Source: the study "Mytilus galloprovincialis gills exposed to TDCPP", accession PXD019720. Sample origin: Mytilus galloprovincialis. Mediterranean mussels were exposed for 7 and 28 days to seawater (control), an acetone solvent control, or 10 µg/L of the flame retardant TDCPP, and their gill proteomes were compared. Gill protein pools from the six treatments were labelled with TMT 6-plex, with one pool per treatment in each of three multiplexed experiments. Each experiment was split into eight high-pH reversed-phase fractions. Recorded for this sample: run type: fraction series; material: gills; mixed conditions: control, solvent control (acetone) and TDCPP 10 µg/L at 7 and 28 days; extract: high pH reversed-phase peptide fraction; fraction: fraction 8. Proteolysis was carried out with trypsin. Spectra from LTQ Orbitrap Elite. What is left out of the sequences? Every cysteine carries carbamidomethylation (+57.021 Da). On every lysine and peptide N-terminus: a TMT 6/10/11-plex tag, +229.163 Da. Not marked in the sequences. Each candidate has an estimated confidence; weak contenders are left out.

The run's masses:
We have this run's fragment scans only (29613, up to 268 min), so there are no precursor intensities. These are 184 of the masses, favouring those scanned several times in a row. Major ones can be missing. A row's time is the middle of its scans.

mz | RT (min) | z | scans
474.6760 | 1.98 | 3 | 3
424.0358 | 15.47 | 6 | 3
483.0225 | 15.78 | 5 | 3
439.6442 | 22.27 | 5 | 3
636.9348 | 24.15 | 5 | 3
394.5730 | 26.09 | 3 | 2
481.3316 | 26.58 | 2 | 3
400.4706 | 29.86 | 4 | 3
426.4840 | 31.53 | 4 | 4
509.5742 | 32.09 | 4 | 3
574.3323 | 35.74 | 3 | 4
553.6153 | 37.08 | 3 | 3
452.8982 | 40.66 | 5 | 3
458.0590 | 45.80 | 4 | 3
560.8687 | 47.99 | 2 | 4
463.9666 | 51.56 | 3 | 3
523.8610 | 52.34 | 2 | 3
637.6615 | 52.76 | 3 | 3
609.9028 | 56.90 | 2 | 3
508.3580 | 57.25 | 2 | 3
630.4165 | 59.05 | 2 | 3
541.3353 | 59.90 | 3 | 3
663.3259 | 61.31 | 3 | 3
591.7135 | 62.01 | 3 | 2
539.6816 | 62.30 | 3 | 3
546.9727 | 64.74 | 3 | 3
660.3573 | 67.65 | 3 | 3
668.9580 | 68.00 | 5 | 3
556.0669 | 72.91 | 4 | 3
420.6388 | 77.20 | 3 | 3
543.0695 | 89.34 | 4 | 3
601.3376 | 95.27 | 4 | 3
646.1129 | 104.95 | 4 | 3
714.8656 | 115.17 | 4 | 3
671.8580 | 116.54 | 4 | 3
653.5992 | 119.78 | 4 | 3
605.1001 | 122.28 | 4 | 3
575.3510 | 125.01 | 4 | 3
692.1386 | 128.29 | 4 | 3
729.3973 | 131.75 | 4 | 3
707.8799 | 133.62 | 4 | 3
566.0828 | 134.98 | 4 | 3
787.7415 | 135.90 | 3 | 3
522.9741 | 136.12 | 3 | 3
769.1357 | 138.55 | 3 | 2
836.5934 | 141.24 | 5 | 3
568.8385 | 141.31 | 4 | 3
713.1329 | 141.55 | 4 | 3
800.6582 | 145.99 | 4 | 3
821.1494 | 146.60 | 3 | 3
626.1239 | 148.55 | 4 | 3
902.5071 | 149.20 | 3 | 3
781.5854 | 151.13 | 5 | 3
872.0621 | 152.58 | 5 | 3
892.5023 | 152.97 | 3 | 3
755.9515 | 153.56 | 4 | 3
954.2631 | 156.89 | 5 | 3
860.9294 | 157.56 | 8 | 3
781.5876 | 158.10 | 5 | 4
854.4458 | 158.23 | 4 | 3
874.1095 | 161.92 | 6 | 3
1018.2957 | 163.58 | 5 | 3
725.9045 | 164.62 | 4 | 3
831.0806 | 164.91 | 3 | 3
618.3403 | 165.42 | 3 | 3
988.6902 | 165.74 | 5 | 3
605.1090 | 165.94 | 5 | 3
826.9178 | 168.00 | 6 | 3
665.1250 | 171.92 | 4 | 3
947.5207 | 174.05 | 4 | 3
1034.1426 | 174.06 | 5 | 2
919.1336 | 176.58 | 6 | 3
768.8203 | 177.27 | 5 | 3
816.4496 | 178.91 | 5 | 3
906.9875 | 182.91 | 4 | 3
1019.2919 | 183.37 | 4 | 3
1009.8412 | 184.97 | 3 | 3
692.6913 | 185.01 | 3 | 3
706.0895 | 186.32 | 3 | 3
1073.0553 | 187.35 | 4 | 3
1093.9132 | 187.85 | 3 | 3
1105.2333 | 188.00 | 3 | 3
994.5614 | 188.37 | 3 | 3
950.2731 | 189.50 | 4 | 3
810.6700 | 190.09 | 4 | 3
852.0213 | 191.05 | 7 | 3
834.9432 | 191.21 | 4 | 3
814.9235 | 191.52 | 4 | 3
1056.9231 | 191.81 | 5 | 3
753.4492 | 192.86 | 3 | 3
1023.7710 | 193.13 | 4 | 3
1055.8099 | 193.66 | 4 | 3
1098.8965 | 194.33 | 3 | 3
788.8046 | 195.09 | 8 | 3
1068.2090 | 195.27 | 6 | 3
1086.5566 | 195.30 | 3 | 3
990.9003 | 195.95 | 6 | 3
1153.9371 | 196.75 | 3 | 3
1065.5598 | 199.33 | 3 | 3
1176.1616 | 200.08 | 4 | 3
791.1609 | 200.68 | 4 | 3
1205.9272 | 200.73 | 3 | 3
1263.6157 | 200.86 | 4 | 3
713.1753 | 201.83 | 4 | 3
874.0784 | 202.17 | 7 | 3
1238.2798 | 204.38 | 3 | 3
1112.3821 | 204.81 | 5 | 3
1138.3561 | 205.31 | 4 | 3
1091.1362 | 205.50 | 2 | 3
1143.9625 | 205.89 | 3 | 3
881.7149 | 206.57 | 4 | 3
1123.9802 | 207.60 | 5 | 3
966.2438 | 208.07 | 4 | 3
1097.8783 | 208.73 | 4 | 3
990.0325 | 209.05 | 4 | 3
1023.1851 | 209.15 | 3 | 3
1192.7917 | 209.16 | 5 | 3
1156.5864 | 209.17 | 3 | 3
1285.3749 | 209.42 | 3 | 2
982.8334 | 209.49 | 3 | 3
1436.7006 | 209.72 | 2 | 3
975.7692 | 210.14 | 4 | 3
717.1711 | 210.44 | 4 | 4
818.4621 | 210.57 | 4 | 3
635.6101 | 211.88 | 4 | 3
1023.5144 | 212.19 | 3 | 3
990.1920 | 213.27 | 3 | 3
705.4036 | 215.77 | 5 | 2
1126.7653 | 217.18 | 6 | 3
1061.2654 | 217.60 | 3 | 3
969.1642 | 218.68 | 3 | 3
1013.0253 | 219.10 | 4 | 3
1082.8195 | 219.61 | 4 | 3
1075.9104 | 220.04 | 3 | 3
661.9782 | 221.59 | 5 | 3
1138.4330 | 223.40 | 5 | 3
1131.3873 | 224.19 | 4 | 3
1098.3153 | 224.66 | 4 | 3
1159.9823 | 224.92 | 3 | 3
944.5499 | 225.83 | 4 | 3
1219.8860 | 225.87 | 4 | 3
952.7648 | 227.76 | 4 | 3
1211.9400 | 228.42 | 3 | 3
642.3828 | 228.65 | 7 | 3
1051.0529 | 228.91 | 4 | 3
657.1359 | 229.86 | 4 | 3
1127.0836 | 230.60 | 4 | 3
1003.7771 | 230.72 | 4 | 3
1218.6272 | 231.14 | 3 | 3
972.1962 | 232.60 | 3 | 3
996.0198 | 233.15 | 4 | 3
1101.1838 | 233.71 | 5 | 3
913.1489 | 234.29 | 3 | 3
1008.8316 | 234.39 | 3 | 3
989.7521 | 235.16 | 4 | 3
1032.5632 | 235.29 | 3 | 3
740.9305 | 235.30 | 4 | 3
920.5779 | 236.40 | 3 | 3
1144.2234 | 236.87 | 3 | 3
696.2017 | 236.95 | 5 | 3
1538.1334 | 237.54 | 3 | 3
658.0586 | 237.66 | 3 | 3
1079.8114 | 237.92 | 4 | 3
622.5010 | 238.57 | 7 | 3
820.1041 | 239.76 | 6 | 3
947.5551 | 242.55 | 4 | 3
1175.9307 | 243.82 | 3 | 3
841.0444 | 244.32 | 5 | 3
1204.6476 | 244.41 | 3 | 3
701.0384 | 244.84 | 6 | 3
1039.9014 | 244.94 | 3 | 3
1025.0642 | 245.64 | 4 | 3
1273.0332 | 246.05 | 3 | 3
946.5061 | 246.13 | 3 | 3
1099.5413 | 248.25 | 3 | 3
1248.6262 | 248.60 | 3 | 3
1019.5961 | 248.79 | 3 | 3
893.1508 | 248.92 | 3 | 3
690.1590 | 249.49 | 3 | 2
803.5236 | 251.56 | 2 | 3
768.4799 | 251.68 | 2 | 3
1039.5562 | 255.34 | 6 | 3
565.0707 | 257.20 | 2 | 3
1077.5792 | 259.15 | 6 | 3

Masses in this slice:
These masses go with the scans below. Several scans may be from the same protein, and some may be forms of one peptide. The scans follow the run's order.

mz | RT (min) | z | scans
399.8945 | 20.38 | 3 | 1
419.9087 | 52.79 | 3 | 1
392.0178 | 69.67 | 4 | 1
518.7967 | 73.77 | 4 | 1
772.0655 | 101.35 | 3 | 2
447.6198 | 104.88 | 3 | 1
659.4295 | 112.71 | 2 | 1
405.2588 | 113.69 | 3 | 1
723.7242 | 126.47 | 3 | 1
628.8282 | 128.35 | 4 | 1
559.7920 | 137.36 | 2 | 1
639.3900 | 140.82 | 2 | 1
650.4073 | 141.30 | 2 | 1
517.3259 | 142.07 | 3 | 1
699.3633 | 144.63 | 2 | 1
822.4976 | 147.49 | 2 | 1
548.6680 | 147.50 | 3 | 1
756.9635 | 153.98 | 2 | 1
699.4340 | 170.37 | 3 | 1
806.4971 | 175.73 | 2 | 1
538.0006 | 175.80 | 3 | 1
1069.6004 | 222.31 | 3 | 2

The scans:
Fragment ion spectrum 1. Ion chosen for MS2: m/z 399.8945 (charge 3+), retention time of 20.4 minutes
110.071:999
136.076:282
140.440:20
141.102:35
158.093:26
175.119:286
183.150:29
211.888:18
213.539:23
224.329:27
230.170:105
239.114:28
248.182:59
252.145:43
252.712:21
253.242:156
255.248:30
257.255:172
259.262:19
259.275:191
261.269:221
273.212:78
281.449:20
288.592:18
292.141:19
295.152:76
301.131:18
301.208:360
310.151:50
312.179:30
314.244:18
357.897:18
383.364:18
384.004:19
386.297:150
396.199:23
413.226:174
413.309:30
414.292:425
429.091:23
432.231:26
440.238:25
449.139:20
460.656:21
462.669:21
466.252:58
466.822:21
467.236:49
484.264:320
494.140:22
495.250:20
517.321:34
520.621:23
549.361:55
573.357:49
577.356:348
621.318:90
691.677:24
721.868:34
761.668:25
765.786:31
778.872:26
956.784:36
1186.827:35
Labelled peaks:
175.119 y(1)+ +R
312.179 y(2)+ +H
413.226 y(3)+ +T
484.264 y(4)+ +A
621.318 y(5)+ +H
301.208 b(1)+ +A
414.292 b(2)+ +I
577.356 b(3)+ +Y
158.093 y(1)-NH3+
295.152 y(2)-NH3+
396.199 y(3)-NH3+
466.252 y(4)-H2O+
467.236 y(4)-NH3+
440.238 y(7)-H2O++
273.212 a(1)+
386.297 a(2)+
549.361 a(3)+
239.114 int TH
292.141 int HAT-H2O
301.131 int YH
310.151 int HAT
110.071 immonium H
136.076 immonium Y
230.170 whole tag
Leading candidate: AIYHATHR
Chance of being right: 99%
Source protein: Proteasome subunit beta (MGAL_10B088456, A0A8B6FB32)

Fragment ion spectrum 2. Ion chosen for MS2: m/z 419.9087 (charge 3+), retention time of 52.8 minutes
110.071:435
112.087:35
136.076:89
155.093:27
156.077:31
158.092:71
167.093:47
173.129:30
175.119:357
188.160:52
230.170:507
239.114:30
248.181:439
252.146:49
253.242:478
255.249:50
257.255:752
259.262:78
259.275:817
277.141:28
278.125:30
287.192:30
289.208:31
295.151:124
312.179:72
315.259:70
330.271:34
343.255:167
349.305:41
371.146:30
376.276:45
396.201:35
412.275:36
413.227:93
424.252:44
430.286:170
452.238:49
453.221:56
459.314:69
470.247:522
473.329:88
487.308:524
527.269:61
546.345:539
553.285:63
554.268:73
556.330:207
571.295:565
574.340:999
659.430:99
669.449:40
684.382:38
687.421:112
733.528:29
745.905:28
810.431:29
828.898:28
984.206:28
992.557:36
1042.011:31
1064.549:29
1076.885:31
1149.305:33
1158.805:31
Labelled peaks:
175.119 y(1)+ +R
312.179 y(2)+ +H
413.227 y(3)+ +T
470.247 y(4)+ +G
571.295 y(5)+ +T
684.382 y(6)+ +L
343.255 b(1)+ +L
430.286 b(2)+ +S
487.308 b(3)+ +G
574.340 b(4)+ +S
687.421 b(5)+ +L
158.092 y(1)-NH3+
295.151 y(2)-NH3+
396.201 y(3)-NH3+
452.238 y(4)-H2O+
453.221 y(4)-NH3+
553.285 y(5)-H2O+
554.268 y(5)-NH3+
412.275 b(2)-H2O+
556.330 b(4)-H2O+
315.259 a(1)+
459.314 a(3)+
546.345 a(4)+
659.430 a(5)+
239.114 int TH
110.071 immonium H
112.087 immonium R-NH3
230.170 whole tag
Leading candidate: LSGSLTGTHR
Chance of being right: 99%
Source protein: Uncharacterized protein (MGAL_10B087800, A0A8B6HRU8)

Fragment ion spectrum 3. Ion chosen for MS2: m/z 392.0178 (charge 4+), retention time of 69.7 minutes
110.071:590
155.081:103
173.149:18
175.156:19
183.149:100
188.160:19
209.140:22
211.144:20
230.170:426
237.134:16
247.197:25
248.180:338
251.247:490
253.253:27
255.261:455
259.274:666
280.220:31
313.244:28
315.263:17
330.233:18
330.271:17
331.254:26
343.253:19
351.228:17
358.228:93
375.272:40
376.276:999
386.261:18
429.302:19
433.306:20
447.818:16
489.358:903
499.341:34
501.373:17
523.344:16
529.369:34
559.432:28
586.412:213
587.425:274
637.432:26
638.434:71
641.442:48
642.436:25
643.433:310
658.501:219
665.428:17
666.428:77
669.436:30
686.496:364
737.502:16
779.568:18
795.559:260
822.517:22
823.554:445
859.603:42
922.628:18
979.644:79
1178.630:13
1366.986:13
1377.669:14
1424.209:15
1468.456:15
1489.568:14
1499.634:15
Labelled peaks:
376.276 y(1)+ +K
489.358 y(2)+ +L
586.412 y(3)+ +P
643.433 y(4)+ +G
587.425 b(1)+ +K
686.496 b(2)+ +V
823.554 b(3)+ +H
922.628 b(4)+ +V
979.644 b(5)+ +G
559.432 a(1)+
658.501 a(2)+
795.559 a(3)+
155.081 int GP
183.149 int PL-CO
209.140 int VH-CO
211.144 int PL
237.134 int VH
110.071 immonium H
230.170 whole tag
Leading candidate: KVHVGPLK
Chance of being right: 99%
Source protein: Fibrillin 1 (MGAL_10B012174, A0A8B6BVV5)

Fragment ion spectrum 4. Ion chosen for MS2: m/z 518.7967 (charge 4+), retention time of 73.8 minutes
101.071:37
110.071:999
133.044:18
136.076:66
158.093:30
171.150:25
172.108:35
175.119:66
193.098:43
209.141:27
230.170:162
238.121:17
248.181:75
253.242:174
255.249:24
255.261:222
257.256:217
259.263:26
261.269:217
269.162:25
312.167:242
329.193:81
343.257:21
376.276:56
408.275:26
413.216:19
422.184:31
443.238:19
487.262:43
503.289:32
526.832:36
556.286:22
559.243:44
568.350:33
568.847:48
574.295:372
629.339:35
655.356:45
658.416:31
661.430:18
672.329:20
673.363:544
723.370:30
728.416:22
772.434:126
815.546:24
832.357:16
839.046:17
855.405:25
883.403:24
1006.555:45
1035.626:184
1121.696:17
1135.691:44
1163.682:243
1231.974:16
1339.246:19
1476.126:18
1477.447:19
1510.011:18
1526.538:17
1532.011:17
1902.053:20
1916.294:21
Labelled peaks:
175.119 y(1)+ +R
329.193 y(3)+ +PG
487.262 y(5)+ +GT
574.295 y(6)+ +S
673.363 y(7)+ +V
772.434 y(8)+ +V
815.546 b(3)+ +KLD
408.275 b(3)++
1035.626 b(5)+ +YG
1163.682 b(6)+ +Q
158.093 y(1)-NH3+
312.167 y(3)-NH3+
413.216 y(4)-NH3+
556.286 y(6)-H2O+
655.356 y(7)-H2O+
1135.691 a(6)+
101.071 immonium Q
110.071 immonium H
136.076 immonium Y
230.170 whole tag
Leading candidate: KLDYGQHVVSGTPGR
Chance of being right: 98%
Source protein: RNA helicase (MGAL_10B070386, A0A8B6CGZ2)

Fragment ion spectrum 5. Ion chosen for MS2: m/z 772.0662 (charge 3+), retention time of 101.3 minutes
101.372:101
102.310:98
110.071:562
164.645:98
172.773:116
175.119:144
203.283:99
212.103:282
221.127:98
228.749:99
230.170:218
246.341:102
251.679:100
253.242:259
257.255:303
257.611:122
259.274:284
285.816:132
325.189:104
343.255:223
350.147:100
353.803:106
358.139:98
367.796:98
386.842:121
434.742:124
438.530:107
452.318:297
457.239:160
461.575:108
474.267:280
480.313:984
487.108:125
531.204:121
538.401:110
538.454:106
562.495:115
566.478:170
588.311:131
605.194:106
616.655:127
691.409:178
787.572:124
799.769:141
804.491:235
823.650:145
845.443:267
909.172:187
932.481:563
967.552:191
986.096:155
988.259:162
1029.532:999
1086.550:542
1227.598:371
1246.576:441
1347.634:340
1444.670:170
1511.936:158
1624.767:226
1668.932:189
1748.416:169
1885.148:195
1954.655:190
Labelled peaks:
175.119 y(1)+ +R
474.267 y(4)+ +PTT
588.311 y(5)+ +N
845.443 y(8)+ +GSI
932.481 y(9)+ +S
1029.532 y(10)+ +P
1086.550 y(11)+ +G
1246.576 y(12)+ +C
1347.634 y(13)+ +T
343.255 b(1)+ +L
480.313 b(2)+ +H
691.409 b(4)+ +PN
804.491 b(5)+ +L
967.552 b(6)+ +Y
457.239 y(4)-NH3+
452.318 a(2)+
212.103 int PN
325.189 int PNL
110.071 immonium H
230.170 whole tag
Leading candidate: LHPNLYTCGPSGSINPTTR
Chance of being right: 99%
Source protein: Uncharacterized protein (MGAL_10B087800, A0A8B6HRU8)

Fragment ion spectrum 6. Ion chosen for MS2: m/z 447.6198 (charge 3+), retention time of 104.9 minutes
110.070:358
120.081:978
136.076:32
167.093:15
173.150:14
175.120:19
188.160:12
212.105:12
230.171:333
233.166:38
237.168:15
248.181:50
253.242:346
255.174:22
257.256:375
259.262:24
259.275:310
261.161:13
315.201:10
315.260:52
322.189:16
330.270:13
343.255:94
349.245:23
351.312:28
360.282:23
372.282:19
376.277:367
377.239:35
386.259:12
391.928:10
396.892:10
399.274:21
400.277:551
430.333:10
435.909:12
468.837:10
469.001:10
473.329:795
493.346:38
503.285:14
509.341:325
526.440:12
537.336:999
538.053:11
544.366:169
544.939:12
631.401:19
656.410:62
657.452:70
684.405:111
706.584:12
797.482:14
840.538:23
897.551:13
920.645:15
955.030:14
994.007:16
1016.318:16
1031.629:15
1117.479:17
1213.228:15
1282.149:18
Labelled peaks:
376.277 y(1)+ +K
473.329 y(2)+ +P
237.168 y(2)++
544.366 y(3)+ +A
657.452 y(4)+ +L
343.255 b(1)+ +L
400.277 b(2)+ +G
537.336 b(3)+ +H
684.405 b(4)+ +F
797.482 b(5)+ +L
315.260 a(1)+
372.282 a(2)+
509.341 a(3)+
656.410 a(4)+
233.166 int FL-CO
261.161 int FL
110.070 immonium H
120.081 immonium F
230.171 whole tag
Leading candidate: LGHFLAPK
Chance of being right: 99%
Source protein: Ras GTPase-activating-like protein IQGAP1 (MGAL_10B071058, A0A8B6EJ05)

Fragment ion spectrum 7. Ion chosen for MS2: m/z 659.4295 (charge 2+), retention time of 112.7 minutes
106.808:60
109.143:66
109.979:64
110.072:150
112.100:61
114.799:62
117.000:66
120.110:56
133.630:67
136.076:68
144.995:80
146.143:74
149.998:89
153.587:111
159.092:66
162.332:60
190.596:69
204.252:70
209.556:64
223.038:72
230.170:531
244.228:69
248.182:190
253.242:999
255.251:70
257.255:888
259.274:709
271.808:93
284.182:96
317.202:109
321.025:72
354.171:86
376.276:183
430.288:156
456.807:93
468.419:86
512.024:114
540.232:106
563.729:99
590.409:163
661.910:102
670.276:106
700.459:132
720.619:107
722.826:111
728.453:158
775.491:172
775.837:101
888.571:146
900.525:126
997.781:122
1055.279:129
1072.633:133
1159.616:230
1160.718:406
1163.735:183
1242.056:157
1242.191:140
Labelled peaks:
376.276 y(1)+ +K
590.409 y(3)+ +TL
775.491 y(5)+ +GQ
888.571 y(6)+ +I
317.202 b(1)+ +S
430.288 b(2)+ +L
728.453 b(5)+ +IGQ
700.459 y(4)-H2O+
230.170 whole tag
Leading candidate: SLIGQTLK
Chance of being right: 90%
Source protein: Uncharacterized protein (MGAL_10B050005, A0A8B6CL77)

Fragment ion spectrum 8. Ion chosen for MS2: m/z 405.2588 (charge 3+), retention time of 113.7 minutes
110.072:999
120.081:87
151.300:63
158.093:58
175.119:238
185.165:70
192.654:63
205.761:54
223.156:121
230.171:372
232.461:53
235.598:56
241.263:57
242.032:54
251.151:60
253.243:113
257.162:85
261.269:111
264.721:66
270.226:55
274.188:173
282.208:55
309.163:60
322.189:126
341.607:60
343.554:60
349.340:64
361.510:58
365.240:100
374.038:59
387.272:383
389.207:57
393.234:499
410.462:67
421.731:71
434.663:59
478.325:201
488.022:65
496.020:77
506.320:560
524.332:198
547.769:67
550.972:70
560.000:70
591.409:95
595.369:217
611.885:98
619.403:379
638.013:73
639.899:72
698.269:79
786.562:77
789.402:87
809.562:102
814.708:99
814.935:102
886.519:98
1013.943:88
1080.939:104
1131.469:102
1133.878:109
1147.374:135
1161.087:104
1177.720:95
Labelled peaks:
175.119 y(1)+ +R
274.188 y(2)+ +V
387.272 y(3)+ +L
524.332 y(4)+ +H
595.369 y(5)+ +A
393.234 b(1)+ +Y
506.320 b(2)+ +L
619.403 b(3)+ +L
158.093 y(1)-NH3+
257.162 y(2)-NH3+
365.240 a(1)+
478.325 a(2)+
591.409 a(3)+
223.156 int HL-CO
251.151 int HL
322.189 int LAH
110.072 immonium H
230.171 whole tag
Leading candidate: YLLAHLVR
Chance of being right: 99%
Source protein: Beta-chimaerin (MGAL_10B043909, A0A8B6GY58)

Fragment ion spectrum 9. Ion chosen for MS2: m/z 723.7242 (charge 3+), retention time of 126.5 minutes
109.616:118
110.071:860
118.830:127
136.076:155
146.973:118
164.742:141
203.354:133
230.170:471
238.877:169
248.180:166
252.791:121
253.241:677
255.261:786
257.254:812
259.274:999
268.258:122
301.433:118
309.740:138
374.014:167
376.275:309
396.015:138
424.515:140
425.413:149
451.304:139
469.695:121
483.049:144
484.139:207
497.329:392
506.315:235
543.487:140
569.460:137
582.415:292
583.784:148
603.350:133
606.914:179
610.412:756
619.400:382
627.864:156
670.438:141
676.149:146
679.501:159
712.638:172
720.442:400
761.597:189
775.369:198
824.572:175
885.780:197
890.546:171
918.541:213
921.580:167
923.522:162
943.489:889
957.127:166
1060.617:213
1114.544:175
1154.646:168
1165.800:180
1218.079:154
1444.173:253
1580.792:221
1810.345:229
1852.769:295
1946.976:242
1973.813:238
Labelled peaks:
376.275 y(1)+ +K
943.489 y(5)+
1114.544 y(7)+ +GN
506.315 b(2)+ +LY
619.400 b(3)+ +L
720.442 b(4)+ +T
918.541 b(6)+ +PT
890.546 a(6)+
110.071 immonium H
136.076 immonium Y
230.170 whole tag
Leading candidate: LYLTPTHGNPCFYK
Chance of being right: 99%
Source protein: Aprataxin and PNK-like factor (MGAL_10B067473, A0A8B6GZN8)

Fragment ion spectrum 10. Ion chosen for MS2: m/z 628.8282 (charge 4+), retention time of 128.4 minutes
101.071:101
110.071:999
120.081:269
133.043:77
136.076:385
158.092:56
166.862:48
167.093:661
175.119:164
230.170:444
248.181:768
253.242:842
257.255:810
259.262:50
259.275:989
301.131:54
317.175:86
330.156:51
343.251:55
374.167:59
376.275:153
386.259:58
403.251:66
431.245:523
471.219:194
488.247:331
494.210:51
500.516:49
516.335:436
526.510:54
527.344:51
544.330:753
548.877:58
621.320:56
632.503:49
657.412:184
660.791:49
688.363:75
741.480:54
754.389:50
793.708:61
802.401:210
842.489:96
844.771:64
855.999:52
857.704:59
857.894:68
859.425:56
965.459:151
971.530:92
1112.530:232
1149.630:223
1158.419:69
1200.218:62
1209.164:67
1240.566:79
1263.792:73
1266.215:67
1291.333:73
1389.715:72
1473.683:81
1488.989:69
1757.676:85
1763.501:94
Labelled peaks:
175.119 y(1)+ +R
488.247 y(4)+ +PTD
688.363 y(6)+ +SI
802.401 y(7)+ +N
965.459 y(8)+ +Y
1112.530 y(9)+ +F
1149.630 b(6)+
158.092 y(1)-NH3+
374.167 y(3)-NH3+
471.219 y(4)-NH3+
110.071 immonium H
120.081 immonium F
133.043 immonium C(cam)
136.076 immonium Y
230.170 whole tag
Leading candidate: SSDKLCHIFYNSIPTDR as its M+1 isotope
Chance of being right: 90%
Source protein: Uncharacterized protein (MGAL_10B087800, A0A8B6HRU8)

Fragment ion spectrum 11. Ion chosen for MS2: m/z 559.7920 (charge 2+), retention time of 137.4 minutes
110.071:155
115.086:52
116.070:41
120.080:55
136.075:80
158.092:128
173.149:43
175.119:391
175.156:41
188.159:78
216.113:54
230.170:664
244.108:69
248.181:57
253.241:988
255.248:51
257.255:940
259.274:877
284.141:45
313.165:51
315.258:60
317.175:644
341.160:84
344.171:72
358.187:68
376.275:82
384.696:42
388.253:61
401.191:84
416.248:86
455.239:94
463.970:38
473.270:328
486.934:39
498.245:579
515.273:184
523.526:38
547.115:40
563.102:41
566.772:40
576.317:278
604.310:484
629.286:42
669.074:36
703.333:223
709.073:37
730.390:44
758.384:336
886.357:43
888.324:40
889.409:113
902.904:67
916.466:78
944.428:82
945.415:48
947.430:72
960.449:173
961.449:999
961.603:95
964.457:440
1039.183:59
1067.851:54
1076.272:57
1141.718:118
Labelled peaks:
175.119 y(1)+ +R
515.273 y(4)+ +PGW
703.333 y(6)+ +GM
416.248 b(1)+ +W
473.270 b(2)+ +G
604.310 b(3)+ +M
758.384 b(5)+ +PG
158.092 y(1)-NH3+
344.171 y(2)-NH3+
401.191 y(3)-NH3+
498.245 y(4)-NH3+
629.286 y(5)-NH3+
388.253 a(1)+
576.317 a(3)+
730.390 a(5)+
341.160 int PGW
230.170 whole tag
Leading candidate: WGMPGWR
Chance of being right: 55%
Source protein: Uncharacterized protein (MGAL_10B021315, A0A8B6DQ74), if the peptide is right

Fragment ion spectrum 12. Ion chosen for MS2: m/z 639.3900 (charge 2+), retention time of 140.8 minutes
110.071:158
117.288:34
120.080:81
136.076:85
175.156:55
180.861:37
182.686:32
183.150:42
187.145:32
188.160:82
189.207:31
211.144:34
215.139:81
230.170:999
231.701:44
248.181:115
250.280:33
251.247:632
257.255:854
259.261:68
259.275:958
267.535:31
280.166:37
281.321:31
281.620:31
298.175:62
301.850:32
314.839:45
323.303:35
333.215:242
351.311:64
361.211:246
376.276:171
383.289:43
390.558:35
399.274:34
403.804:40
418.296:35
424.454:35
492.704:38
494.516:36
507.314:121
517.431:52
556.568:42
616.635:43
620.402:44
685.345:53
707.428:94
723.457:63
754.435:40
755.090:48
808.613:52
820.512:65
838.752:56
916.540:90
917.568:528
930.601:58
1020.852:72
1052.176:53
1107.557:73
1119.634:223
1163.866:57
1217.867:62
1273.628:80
Labelled peaks:
376.276 y(1)+ +K
507.314 y(2)+ +M
620.402 y(3)+ +I
707.428 y(4)+ +S
820.512 y(5)+ +L
917.568 y(6)+ +P
361.211 b(1)+ +M
333.215 a(1)+
230.170 whole tag
Leading candidate: MPLSIMK
Chance of being right: 99%
Source protein: Ras GTPase-activating-like protein IQGAP1 (MGAL_10B071058, A0A8B6EJ05)

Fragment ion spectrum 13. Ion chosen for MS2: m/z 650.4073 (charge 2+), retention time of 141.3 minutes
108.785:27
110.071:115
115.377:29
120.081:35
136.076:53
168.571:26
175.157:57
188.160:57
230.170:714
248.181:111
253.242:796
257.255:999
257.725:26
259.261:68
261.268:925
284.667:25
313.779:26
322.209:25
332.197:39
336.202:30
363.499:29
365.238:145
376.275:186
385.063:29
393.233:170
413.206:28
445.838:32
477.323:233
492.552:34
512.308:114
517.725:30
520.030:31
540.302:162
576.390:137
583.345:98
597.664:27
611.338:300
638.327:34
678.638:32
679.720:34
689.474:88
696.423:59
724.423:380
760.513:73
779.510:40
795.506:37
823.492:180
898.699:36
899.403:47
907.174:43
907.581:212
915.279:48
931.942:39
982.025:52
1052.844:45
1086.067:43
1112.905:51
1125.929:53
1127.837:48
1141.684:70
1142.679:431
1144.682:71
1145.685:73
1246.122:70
Labelled peaks:
376.275 y(1)+ +K
576.390 y(3)+ +LS
689.474 y(4)+ +L
760.513 y(5)+ +A
907.581 y(6)+ +F
393.233 b(1)+ +Y
540.302 b(2)+ +F
611.338 b(3)+ +A
724.423 b(4)+ +L
365.238 a(1)+
512.308 a(2)+
583.345 a(3)+
696.423 a(4)+
332.197 int FAL
120.081 immonium F
136.076 immonium Y
230.170 whole tag
Leading candidate: YFALLSK
Chance of being right: 55%
Close rivals: YFLALSK (20%)
The peaks leave doubt about the order of one residue pair.

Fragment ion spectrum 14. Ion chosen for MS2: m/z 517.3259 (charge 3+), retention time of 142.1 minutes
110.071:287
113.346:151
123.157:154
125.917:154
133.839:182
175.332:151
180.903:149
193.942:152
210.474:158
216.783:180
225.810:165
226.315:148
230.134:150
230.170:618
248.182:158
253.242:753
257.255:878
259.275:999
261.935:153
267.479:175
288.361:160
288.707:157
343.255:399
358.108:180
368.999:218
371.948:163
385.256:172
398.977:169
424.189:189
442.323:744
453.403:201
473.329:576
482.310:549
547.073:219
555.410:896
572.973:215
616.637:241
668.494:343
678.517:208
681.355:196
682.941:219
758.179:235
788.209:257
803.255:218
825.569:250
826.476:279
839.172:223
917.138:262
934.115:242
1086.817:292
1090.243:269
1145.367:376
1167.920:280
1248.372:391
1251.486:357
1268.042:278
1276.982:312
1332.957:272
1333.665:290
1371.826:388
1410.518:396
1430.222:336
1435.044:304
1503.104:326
Labelled peaks:
385.256 y(3)+ +PLR
482.310 y(4)+ +P
343.255 b(1)+ +L
442.323 b(2)+ +V
555.410 b(3)+ +I
668.494 b(4)+ +I
230.170 whole tag
Leading candidate: LVIIANNTPPLR
Chance of being right: 99%
Source protein: Large ribosomal subunit protein eL30 (MGAL_10B079550, A0A8B6BUM1)

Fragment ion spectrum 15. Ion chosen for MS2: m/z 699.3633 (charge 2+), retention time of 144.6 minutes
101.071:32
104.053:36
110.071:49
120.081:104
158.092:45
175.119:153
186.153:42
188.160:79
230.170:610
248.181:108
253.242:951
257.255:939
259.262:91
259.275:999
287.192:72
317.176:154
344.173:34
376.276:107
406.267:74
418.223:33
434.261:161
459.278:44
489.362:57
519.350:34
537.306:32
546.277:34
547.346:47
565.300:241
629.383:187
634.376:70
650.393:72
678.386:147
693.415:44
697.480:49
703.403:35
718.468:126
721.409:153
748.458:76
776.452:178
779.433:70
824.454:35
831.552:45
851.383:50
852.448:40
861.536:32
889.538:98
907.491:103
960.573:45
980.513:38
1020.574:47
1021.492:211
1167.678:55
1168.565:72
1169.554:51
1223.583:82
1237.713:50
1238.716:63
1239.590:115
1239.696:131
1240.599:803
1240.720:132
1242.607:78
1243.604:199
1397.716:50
Labelled peaks:
175.119 y(1)+ +R
418.223 y(3)+ +GW
546.277 y(4)+ +Q
851.383 y(7)+ +SSM
1021.492 y(9)+ +GL
434.261 b(2)+ +FG
547.346 b(3)+ +L
634.376 b(4)+ +S
721.409 b(5)+ +S
852.448 b(6)+ +M
980.513 b(7)+ +Q
158.092 y(1)-NH3+
344.173 y(2)-NH3+
703.403 b(5)-H2O+
406.267 a(2)+
519.350 a(3)+
693.415 a(5)+
824.454 a(6)+
1397.716 p+
101.071 immonium Q
104.053 immonium M
120.081 immonium F
230.170 whole tag
Leading candidate: FGLSSMQGWR
Chance of being right: 90%
Source protein: Protein phosphatase 1B (MGAL_10B087211, A0A8B6FGQ8)
Probable second peptide in the scan: GFMITQLK/2 at m/z 698.43, with y(1)+ 376.276, y(2)+ 489.362, b(3)+ 565.300, b(4)+ 678.386, y(4)+ 718.468, b(5)+ 779.433, y(5)+ 831.552, b(6)+ 907.491, b(7)+ 1020.574

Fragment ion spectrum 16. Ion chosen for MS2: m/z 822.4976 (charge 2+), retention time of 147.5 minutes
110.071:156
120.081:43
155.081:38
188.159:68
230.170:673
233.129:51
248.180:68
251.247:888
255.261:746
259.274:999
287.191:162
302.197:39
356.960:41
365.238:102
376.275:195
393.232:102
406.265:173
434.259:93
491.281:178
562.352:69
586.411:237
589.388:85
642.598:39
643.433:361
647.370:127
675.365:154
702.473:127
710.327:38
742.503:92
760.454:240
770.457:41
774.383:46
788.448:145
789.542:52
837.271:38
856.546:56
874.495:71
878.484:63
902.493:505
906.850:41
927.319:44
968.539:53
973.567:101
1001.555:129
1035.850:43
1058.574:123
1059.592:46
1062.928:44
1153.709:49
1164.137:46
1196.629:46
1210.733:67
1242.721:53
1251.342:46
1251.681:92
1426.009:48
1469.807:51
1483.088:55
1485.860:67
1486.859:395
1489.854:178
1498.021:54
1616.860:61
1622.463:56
Labelled peaks:
376.275 y(1)+ +K
586.411 y(3)+ +PL
643.433 y(4)+ +G
742.503 y(5)+ +V
856.546 y(6)+ +N
1153.709 y(9)+ +PSI
1210.733 y(10)+ +G
287.191 b(1)+ +G
434.259 b(2)+ +F
491.281 b(3)+ +G
675.365 b(5)+ +PS
788.448 b(6)+ +I
902.493 b(7)+ +N
1001.555 b(8)+ +V
1058.574 b(9)+ +G
1251.681 b(11)-NH3+
406.265 a(2)+
647.370 a(5)+
760.454 a(6)+
874.495 a(7)+
973.567 a(8)+
120.081 immonium F
230.170 whole tag
Leading candidate: GFGPSINVGPLK
Chance of being right: 99%
Source protein: Fibrillin 1 (MGAL_10B012174, A0A8B6BVV5)

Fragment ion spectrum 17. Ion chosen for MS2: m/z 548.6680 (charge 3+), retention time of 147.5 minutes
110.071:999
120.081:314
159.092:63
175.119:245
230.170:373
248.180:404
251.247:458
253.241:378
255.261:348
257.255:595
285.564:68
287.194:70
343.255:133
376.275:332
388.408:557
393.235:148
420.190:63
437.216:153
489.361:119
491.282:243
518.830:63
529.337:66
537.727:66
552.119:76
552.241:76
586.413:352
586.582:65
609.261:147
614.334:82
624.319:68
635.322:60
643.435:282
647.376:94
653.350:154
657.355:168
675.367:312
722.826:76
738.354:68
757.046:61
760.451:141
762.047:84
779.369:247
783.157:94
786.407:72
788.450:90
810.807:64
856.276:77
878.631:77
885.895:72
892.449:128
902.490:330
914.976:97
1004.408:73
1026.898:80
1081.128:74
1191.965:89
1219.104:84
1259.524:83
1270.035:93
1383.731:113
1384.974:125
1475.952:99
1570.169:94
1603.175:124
The same neutral mass as scan 16, at another charge and at about the same time. Recurring here: that scan's b(1)+, b(3)+, b(5)+, b(6)+, b(7)+, y(1)+, y(3)+ and y(4)+.
Labelled peaks:
376.275 y(1)+ +K
489.361 y(2)+ +L
586.413 y(3)+ +P
643.435 y(4)+ +G
287.194 b(1)+ +G
491.282 b(3)+ +FG
675.367 b(5)+ +PS
788.450 b(6)+ +I
902.490 b(7)+ +N
657.355 b(5)-H2O+
647.376 a(5)+
760.451 a(6)+
120.081 immonium F
230.170 whole tag
Leading candidate: GFGPSINVGPLK
Chance of being right: 99%
Source protein: Fibrillin 1 (MGAL_10B012174, A0A8B6BVV5)

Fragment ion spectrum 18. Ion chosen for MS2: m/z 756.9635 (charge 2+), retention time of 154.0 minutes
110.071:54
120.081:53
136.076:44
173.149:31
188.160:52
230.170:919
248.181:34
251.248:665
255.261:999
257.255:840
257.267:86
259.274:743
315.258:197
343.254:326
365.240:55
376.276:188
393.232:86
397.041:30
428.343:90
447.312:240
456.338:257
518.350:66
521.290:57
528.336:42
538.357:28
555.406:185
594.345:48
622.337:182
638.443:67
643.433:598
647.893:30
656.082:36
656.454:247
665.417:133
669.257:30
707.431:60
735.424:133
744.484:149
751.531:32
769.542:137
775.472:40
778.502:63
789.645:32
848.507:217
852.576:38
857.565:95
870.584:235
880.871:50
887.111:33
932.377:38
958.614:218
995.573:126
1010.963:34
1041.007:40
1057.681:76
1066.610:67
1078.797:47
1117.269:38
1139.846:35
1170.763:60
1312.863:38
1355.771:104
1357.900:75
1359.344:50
Labelled peaks:
376.276 y(1)+ +K
447.312 y(2)+ +A
518.350 y(3)+ +A
665.417 y(4)+ +F
778.502 y(5)+ +L
393.232 b(1)+ +Y
521.290 b(2)+ +Q
622.337 b(3)+ +T
735.424 b(4)+ +L
848.507 b(5)+ +L
995.573 b(6)+ +F
1066.610 b(7)+ +A
365.240 a(1)+
594.345 a(3)+
707.431 a(4)+
120.081 immonium F
136.076 immonium Y
230.170 whole tag
Leading candidate: YQTLLFAAK
Chance of being right: 99%
Source protein: Ras GTPase-activating-like protein IQGAP1 (MGAL_10B071058, A0A8B6EJ05)

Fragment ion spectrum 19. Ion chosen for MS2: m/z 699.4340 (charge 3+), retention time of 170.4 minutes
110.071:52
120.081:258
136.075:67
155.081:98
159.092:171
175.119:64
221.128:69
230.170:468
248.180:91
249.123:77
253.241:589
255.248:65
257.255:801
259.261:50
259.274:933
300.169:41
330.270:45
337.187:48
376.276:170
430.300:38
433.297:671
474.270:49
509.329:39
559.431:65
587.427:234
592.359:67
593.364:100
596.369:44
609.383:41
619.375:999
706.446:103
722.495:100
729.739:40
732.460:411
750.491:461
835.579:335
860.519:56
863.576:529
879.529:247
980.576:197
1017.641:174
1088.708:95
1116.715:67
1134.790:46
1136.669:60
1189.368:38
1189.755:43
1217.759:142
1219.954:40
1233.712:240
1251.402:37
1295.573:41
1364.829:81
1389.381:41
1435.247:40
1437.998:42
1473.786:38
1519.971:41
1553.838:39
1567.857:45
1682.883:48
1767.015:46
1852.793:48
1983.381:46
Labelled peaks:
376.276 y(1)+ +K
433.297 y(2)+ +G
619.375 y(3)+ +W
732.460 y(4)+ +L
879.529 y(5)+ +F
980.576 y(6)+ +T
1136.669 y(8)+ +GV
1233.712 y(9)+ +P
587.427 b(1)+ +K
750.491 b(2)+ +Y
863.576 b(3)+ +I
1017.641 b(5)+ +PG
509.329 b(5)++
1116.715 b(6)+ +V
1217.759 b(7)+ +T
609.383 b(7)++
1364.829 b(8)+ +F
559.431 a(1)+
722.495 a(2)+
835.579 a(3)+
155.081 int PG
221.128 int TF-CO
249.123 int TF
300.169 int LW
120.081 immonium F
136.075 immonium Y
159.092 immonium W
230.170 whole tag
Leading candidate: KYIPGVTFLWGK
Chance of being right: 99%
Source protein: Uncharacterized protein (MGAL_10B087800, A0A8B6HRU8)

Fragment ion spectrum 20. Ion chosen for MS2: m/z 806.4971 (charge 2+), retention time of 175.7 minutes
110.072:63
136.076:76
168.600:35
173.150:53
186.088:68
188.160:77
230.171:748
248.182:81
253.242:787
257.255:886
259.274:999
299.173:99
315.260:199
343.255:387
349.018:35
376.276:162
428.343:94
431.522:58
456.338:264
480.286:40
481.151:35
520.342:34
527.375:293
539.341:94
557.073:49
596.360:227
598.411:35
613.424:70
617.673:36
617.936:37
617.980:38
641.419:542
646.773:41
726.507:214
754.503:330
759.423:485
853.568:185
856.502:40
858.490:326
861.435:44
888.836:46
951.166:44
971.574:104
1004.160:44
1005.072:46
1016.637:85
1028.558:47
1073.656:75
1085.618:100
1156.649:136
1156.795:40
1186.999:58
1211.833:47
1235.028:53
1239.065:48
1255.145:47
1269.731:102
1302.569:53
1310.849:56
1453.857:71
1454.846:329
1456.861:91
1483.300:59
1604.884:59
Labelled peaks:
376.276 y(1)+ +K
539.341 y(2)+ +Y
596.360 y(3)+ +G
759.423 y(4)+ +Y
858.490 y(5)+ +V
971.574 y(6)+ +I
1085.618 y(7)+ +N
1156.649 y(8)+ +A
1269.731 y(9)+ +L
343.255 b(1)+ +L
456.338 b(2)+ +L
527.375 b(3)+ +A
641.419 b(4)+ +N
754.503 b(5)+ +I
853.568 b(6)+ +V
1016.637 b(7)+ +Y
1073.656 b(8)+ +G
315.260 a(1)+
428.343 a(2)+
613.424 a(4)+
726.507 a(5)+
186.088 int AN
299.173 int LAN
136.076 immonium Y
230.171 whole tag
Leading candidate: LLANIVYGYK
Chance of being right: 99%
Source protein: Proteasome subunit beta (MGAL_10B088456, A0A8B6FB32)

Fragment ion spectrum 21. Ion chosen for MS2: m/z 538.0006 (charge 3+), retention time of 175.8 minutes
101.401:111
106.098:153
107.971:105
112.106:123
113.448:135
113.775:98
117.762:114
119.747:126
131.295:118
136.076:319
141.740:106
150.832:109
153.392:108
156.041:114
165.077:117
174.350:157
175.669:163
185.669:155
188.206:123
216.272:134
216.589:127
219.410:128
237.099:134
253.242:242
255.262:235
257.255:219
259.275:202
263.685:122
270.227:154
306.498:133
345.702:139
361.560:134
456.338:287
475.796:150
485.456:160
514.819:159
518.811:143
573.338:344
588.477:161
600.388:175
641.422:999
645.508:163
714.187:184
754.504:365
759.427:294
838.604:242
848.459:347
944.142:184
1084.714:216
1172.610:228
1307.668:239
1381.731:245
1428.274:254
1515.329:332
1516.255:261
Same neutral mass as scan 20, in a different charge state and at about the same time. The peaks in common include scan 20's b(2)+, b(4)+, b(5)+ and y(4)+.
Labelled peaks:
759.427 y(4)+
456.338 b(2)+ +LL
641.422 b(4)+ +AN
754.504 b(5)+ +I
136.076 immonium Y
Leading candidate: LLANIVYGYK
Chance of being right: 90%
Source protein: Proteasome subunit beta (MGAL_10B088456, A0A8B6FB32)

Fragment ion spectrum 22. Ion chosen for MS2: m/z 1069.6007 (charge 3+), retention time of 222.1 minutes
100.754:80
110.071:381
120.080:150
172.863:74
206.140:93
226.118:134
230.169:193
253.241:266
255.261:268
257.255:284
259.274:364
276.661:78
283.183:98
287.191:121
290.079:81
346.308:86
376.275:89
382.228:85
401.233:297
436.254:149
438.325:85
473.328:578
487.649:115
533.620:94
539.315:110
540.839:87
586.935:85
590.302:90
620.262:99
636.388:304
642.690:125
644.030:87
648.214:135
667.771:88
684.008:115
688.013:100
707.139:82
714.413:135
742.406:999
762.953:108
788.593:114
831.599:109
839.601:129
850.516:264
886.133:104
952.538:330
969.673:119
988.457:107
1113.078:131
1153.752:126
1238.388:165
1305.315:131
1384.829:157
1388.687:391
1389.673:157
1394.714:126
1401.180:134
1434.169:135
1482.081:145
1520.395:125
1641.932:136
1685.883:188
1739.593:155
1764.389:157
Labelled peaks:
376.275 y(1)+ +K
473.328 y(2)+ +P
636.388 y(3)+ +Y
850.516 y(5)+ +TI
1384.829 y(11)+
287.191 b(1)+ +G
401.233 b(2)+ +N
742.406 b(5)+ +PPF
952.538 b(7)+ +PI
1388.687 b(10)+ +FCE
1685.883 b(13)+ +ILA
714.413 a(5)+
226.118 int PAG
436.254 int PPAGI
539.315 int PAGIVT
110.071 immonium H
120.080 immonium F
230.169 whole tag
Leading candidate: GNPPFPIFCEILAHPPAGIVTIYPK
Chance of being right: 90%
Source protein: Fibrillin 1 (MGAL_10B012174, A0A8B6BVV5)

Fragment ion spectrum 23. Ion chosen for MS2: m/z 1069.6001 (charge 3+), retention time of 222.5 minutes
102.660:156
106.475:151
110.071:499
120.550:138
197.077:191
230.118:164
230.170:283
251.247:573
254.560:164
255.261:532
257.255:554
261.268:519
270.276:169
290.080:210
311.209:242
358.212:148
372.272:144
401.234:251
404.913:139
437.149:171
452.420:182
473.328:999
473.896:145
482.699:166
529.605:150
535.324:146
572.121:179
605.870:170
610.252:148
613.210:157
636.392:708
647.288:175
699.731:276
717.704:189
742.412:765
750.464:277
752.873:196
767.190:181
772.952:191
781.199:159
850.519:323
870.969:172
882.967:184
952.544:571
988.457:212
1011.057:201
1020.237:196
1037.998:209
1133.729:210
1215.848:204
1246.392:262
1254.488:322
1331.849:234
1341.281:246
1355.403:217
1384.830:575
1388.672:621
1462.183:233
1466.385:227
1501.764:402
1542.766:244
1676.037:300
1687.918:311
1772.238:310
The same precursor as scan 22 and at about the same time. Recurring here: that scan's b(2)+, b(5)+, b(7)+, b(10)+, y(2)+, y(3)+, y(5)+ and y(11)+.
Labelled peaks:
473.328 y(2)+ +PK
636.392 y(3)+ +Y
850.519 y(5)+ +TI
1384.830 y(11)+
401.234 b(2)+ +GN
742.412 b(5)+ +PPF
952.544 b(7)+ +PI
1388.672 b(10)+ +FCE
1501.764 b(11)+ +I
358.212 int FPI
437.149 int FCE
535.324 int PPAGIV
647.288 int PIFCE
110.071 immonium H
230.170 whole tag
Leading candidate: GNPPFPIFCEILAHPPAGIVTIYPK
Chance of being right: 90%
Source protein: Fibrillin 1 (MGAL_10B012174, A0A8B6BVV5)

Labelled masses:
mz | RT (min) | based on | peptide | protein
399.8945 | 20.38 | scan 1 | AIYHATHR | Proteasome subunit beta (A0A8B6FB32)
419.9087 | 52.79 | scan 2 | LSGSLTGTHR | Uncharacterized protein (A0A8B6HRU8)
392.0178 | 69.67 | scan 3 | KVHVGPLK | Fibrillin 1 (A0A8B6BVV5)
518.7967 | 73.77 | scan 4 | KLDYGQHVVSGTPGR | RNA helicase (A0A8B6CGZ2)
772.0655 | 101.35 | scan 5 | LHPNLYTCGPSGSINPTTR | Uncharacterized protein (A0A8B6HRU8)
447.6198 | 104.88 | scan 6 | LGHFLAPK | Ras GTPase-activating-like protein IQGAP1 (A0A8B6EJ05)
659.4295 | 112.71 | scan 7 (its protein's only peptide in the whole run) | SLIGQTLK | Uncharacterized protein (A0A8B6CL77) (rests on one peptide)
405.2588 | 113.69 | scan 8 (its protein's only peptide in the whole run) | YLLAHLVR | Beta-chimaerin (A0A8B6GY58) (rests on one peptide)
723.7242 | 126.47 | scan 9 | LYLTPTHGNPCFYK | Aprataxin and PNK-like factor (A0A8B6GZN8)
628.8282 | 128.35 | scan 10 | SSDKLCHIFYNSIPTDR as its M+1 isotope | Uncharacterized protein (A0A8B6HRU8)
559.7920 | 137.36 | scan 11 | WGMPGWR (uncertain) | Uncharacterized protein (A0A8B6DQ74), if the peptide is right
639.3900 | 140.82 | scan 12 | MPLSIMK | Ras GTPase-activating-like protein IQGAP1 (A0A8B6EJ05)
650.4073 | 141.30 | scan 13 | YFALLSK (uncertain) | -
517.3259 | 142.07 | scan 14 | LVIIANNTPPLR | Large ribosomal subunit protein eL30 (A0A8B6BUM1)
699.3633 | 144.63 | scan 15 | FGLSSMQGWR | Protein phosphatase 1B (A0A8B6FGQ8)
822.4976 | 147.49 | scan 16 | GFGPSINVGPLK | Fibrillin 1 (A0A8B6BVV5)
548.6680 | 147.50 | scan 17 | GFGPSINVGPLK | Fibrillin 1 (A0A8B6BVV5)
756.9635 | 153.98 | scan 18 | YQTLLFAAK | Ras GTPase-activating-like protein IQGAP1 (A0A8B6EJ05)
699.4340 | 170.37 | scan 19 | KYIPGVTFLWGK | Uncharacterized protein (A0A8B6HRU8)
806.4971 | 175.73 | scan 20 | LLANIVYGYK | Proteasome subunit beta (A0A8B6FB32)
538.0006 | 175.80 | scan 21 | LLANIVYGYK | Proteasome subunit beta (A0A8B6FB32)
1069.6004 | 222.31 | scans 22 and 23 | GNPPFPIFCEILAHPPAGIVTIYPK | Fibrillin 1 (A0A8B6BVV5)

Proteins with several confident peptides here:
- Scans 1, 20 and 21: 2 peptides of Proteasome subunit beta (MGAL_10B088456, A0A8B6FB32). These scans cover residues 150-159 and 227-234 of its 275 residues.
- Scans 2, 5, 10 and 19: 4 peptides of Uncharacterized protein (MGAL_10B087800, A0A8B6HRU8). These scans cover residues 277-286, 1997-2013, 2712-2723 and 2788-2806 of its 2948 residues.
- Scans 3, 16, 17, 22 and 23: 3 peptides of Fibrillin 1 (MGAL_10B012174, A0A8B6BVV5). These scans cover residues 136-147, 395-419 and 525-532 of its 752 residues.
- Scans 6, 12 and 18: 3 peptides of Ras GTPase-activating-like protein IQGAP1 (MGAL_10B071058, A0A8B6EJ05). These scans cover residues 82-89, 259-267 and 1454-1460 of its 1665 residues.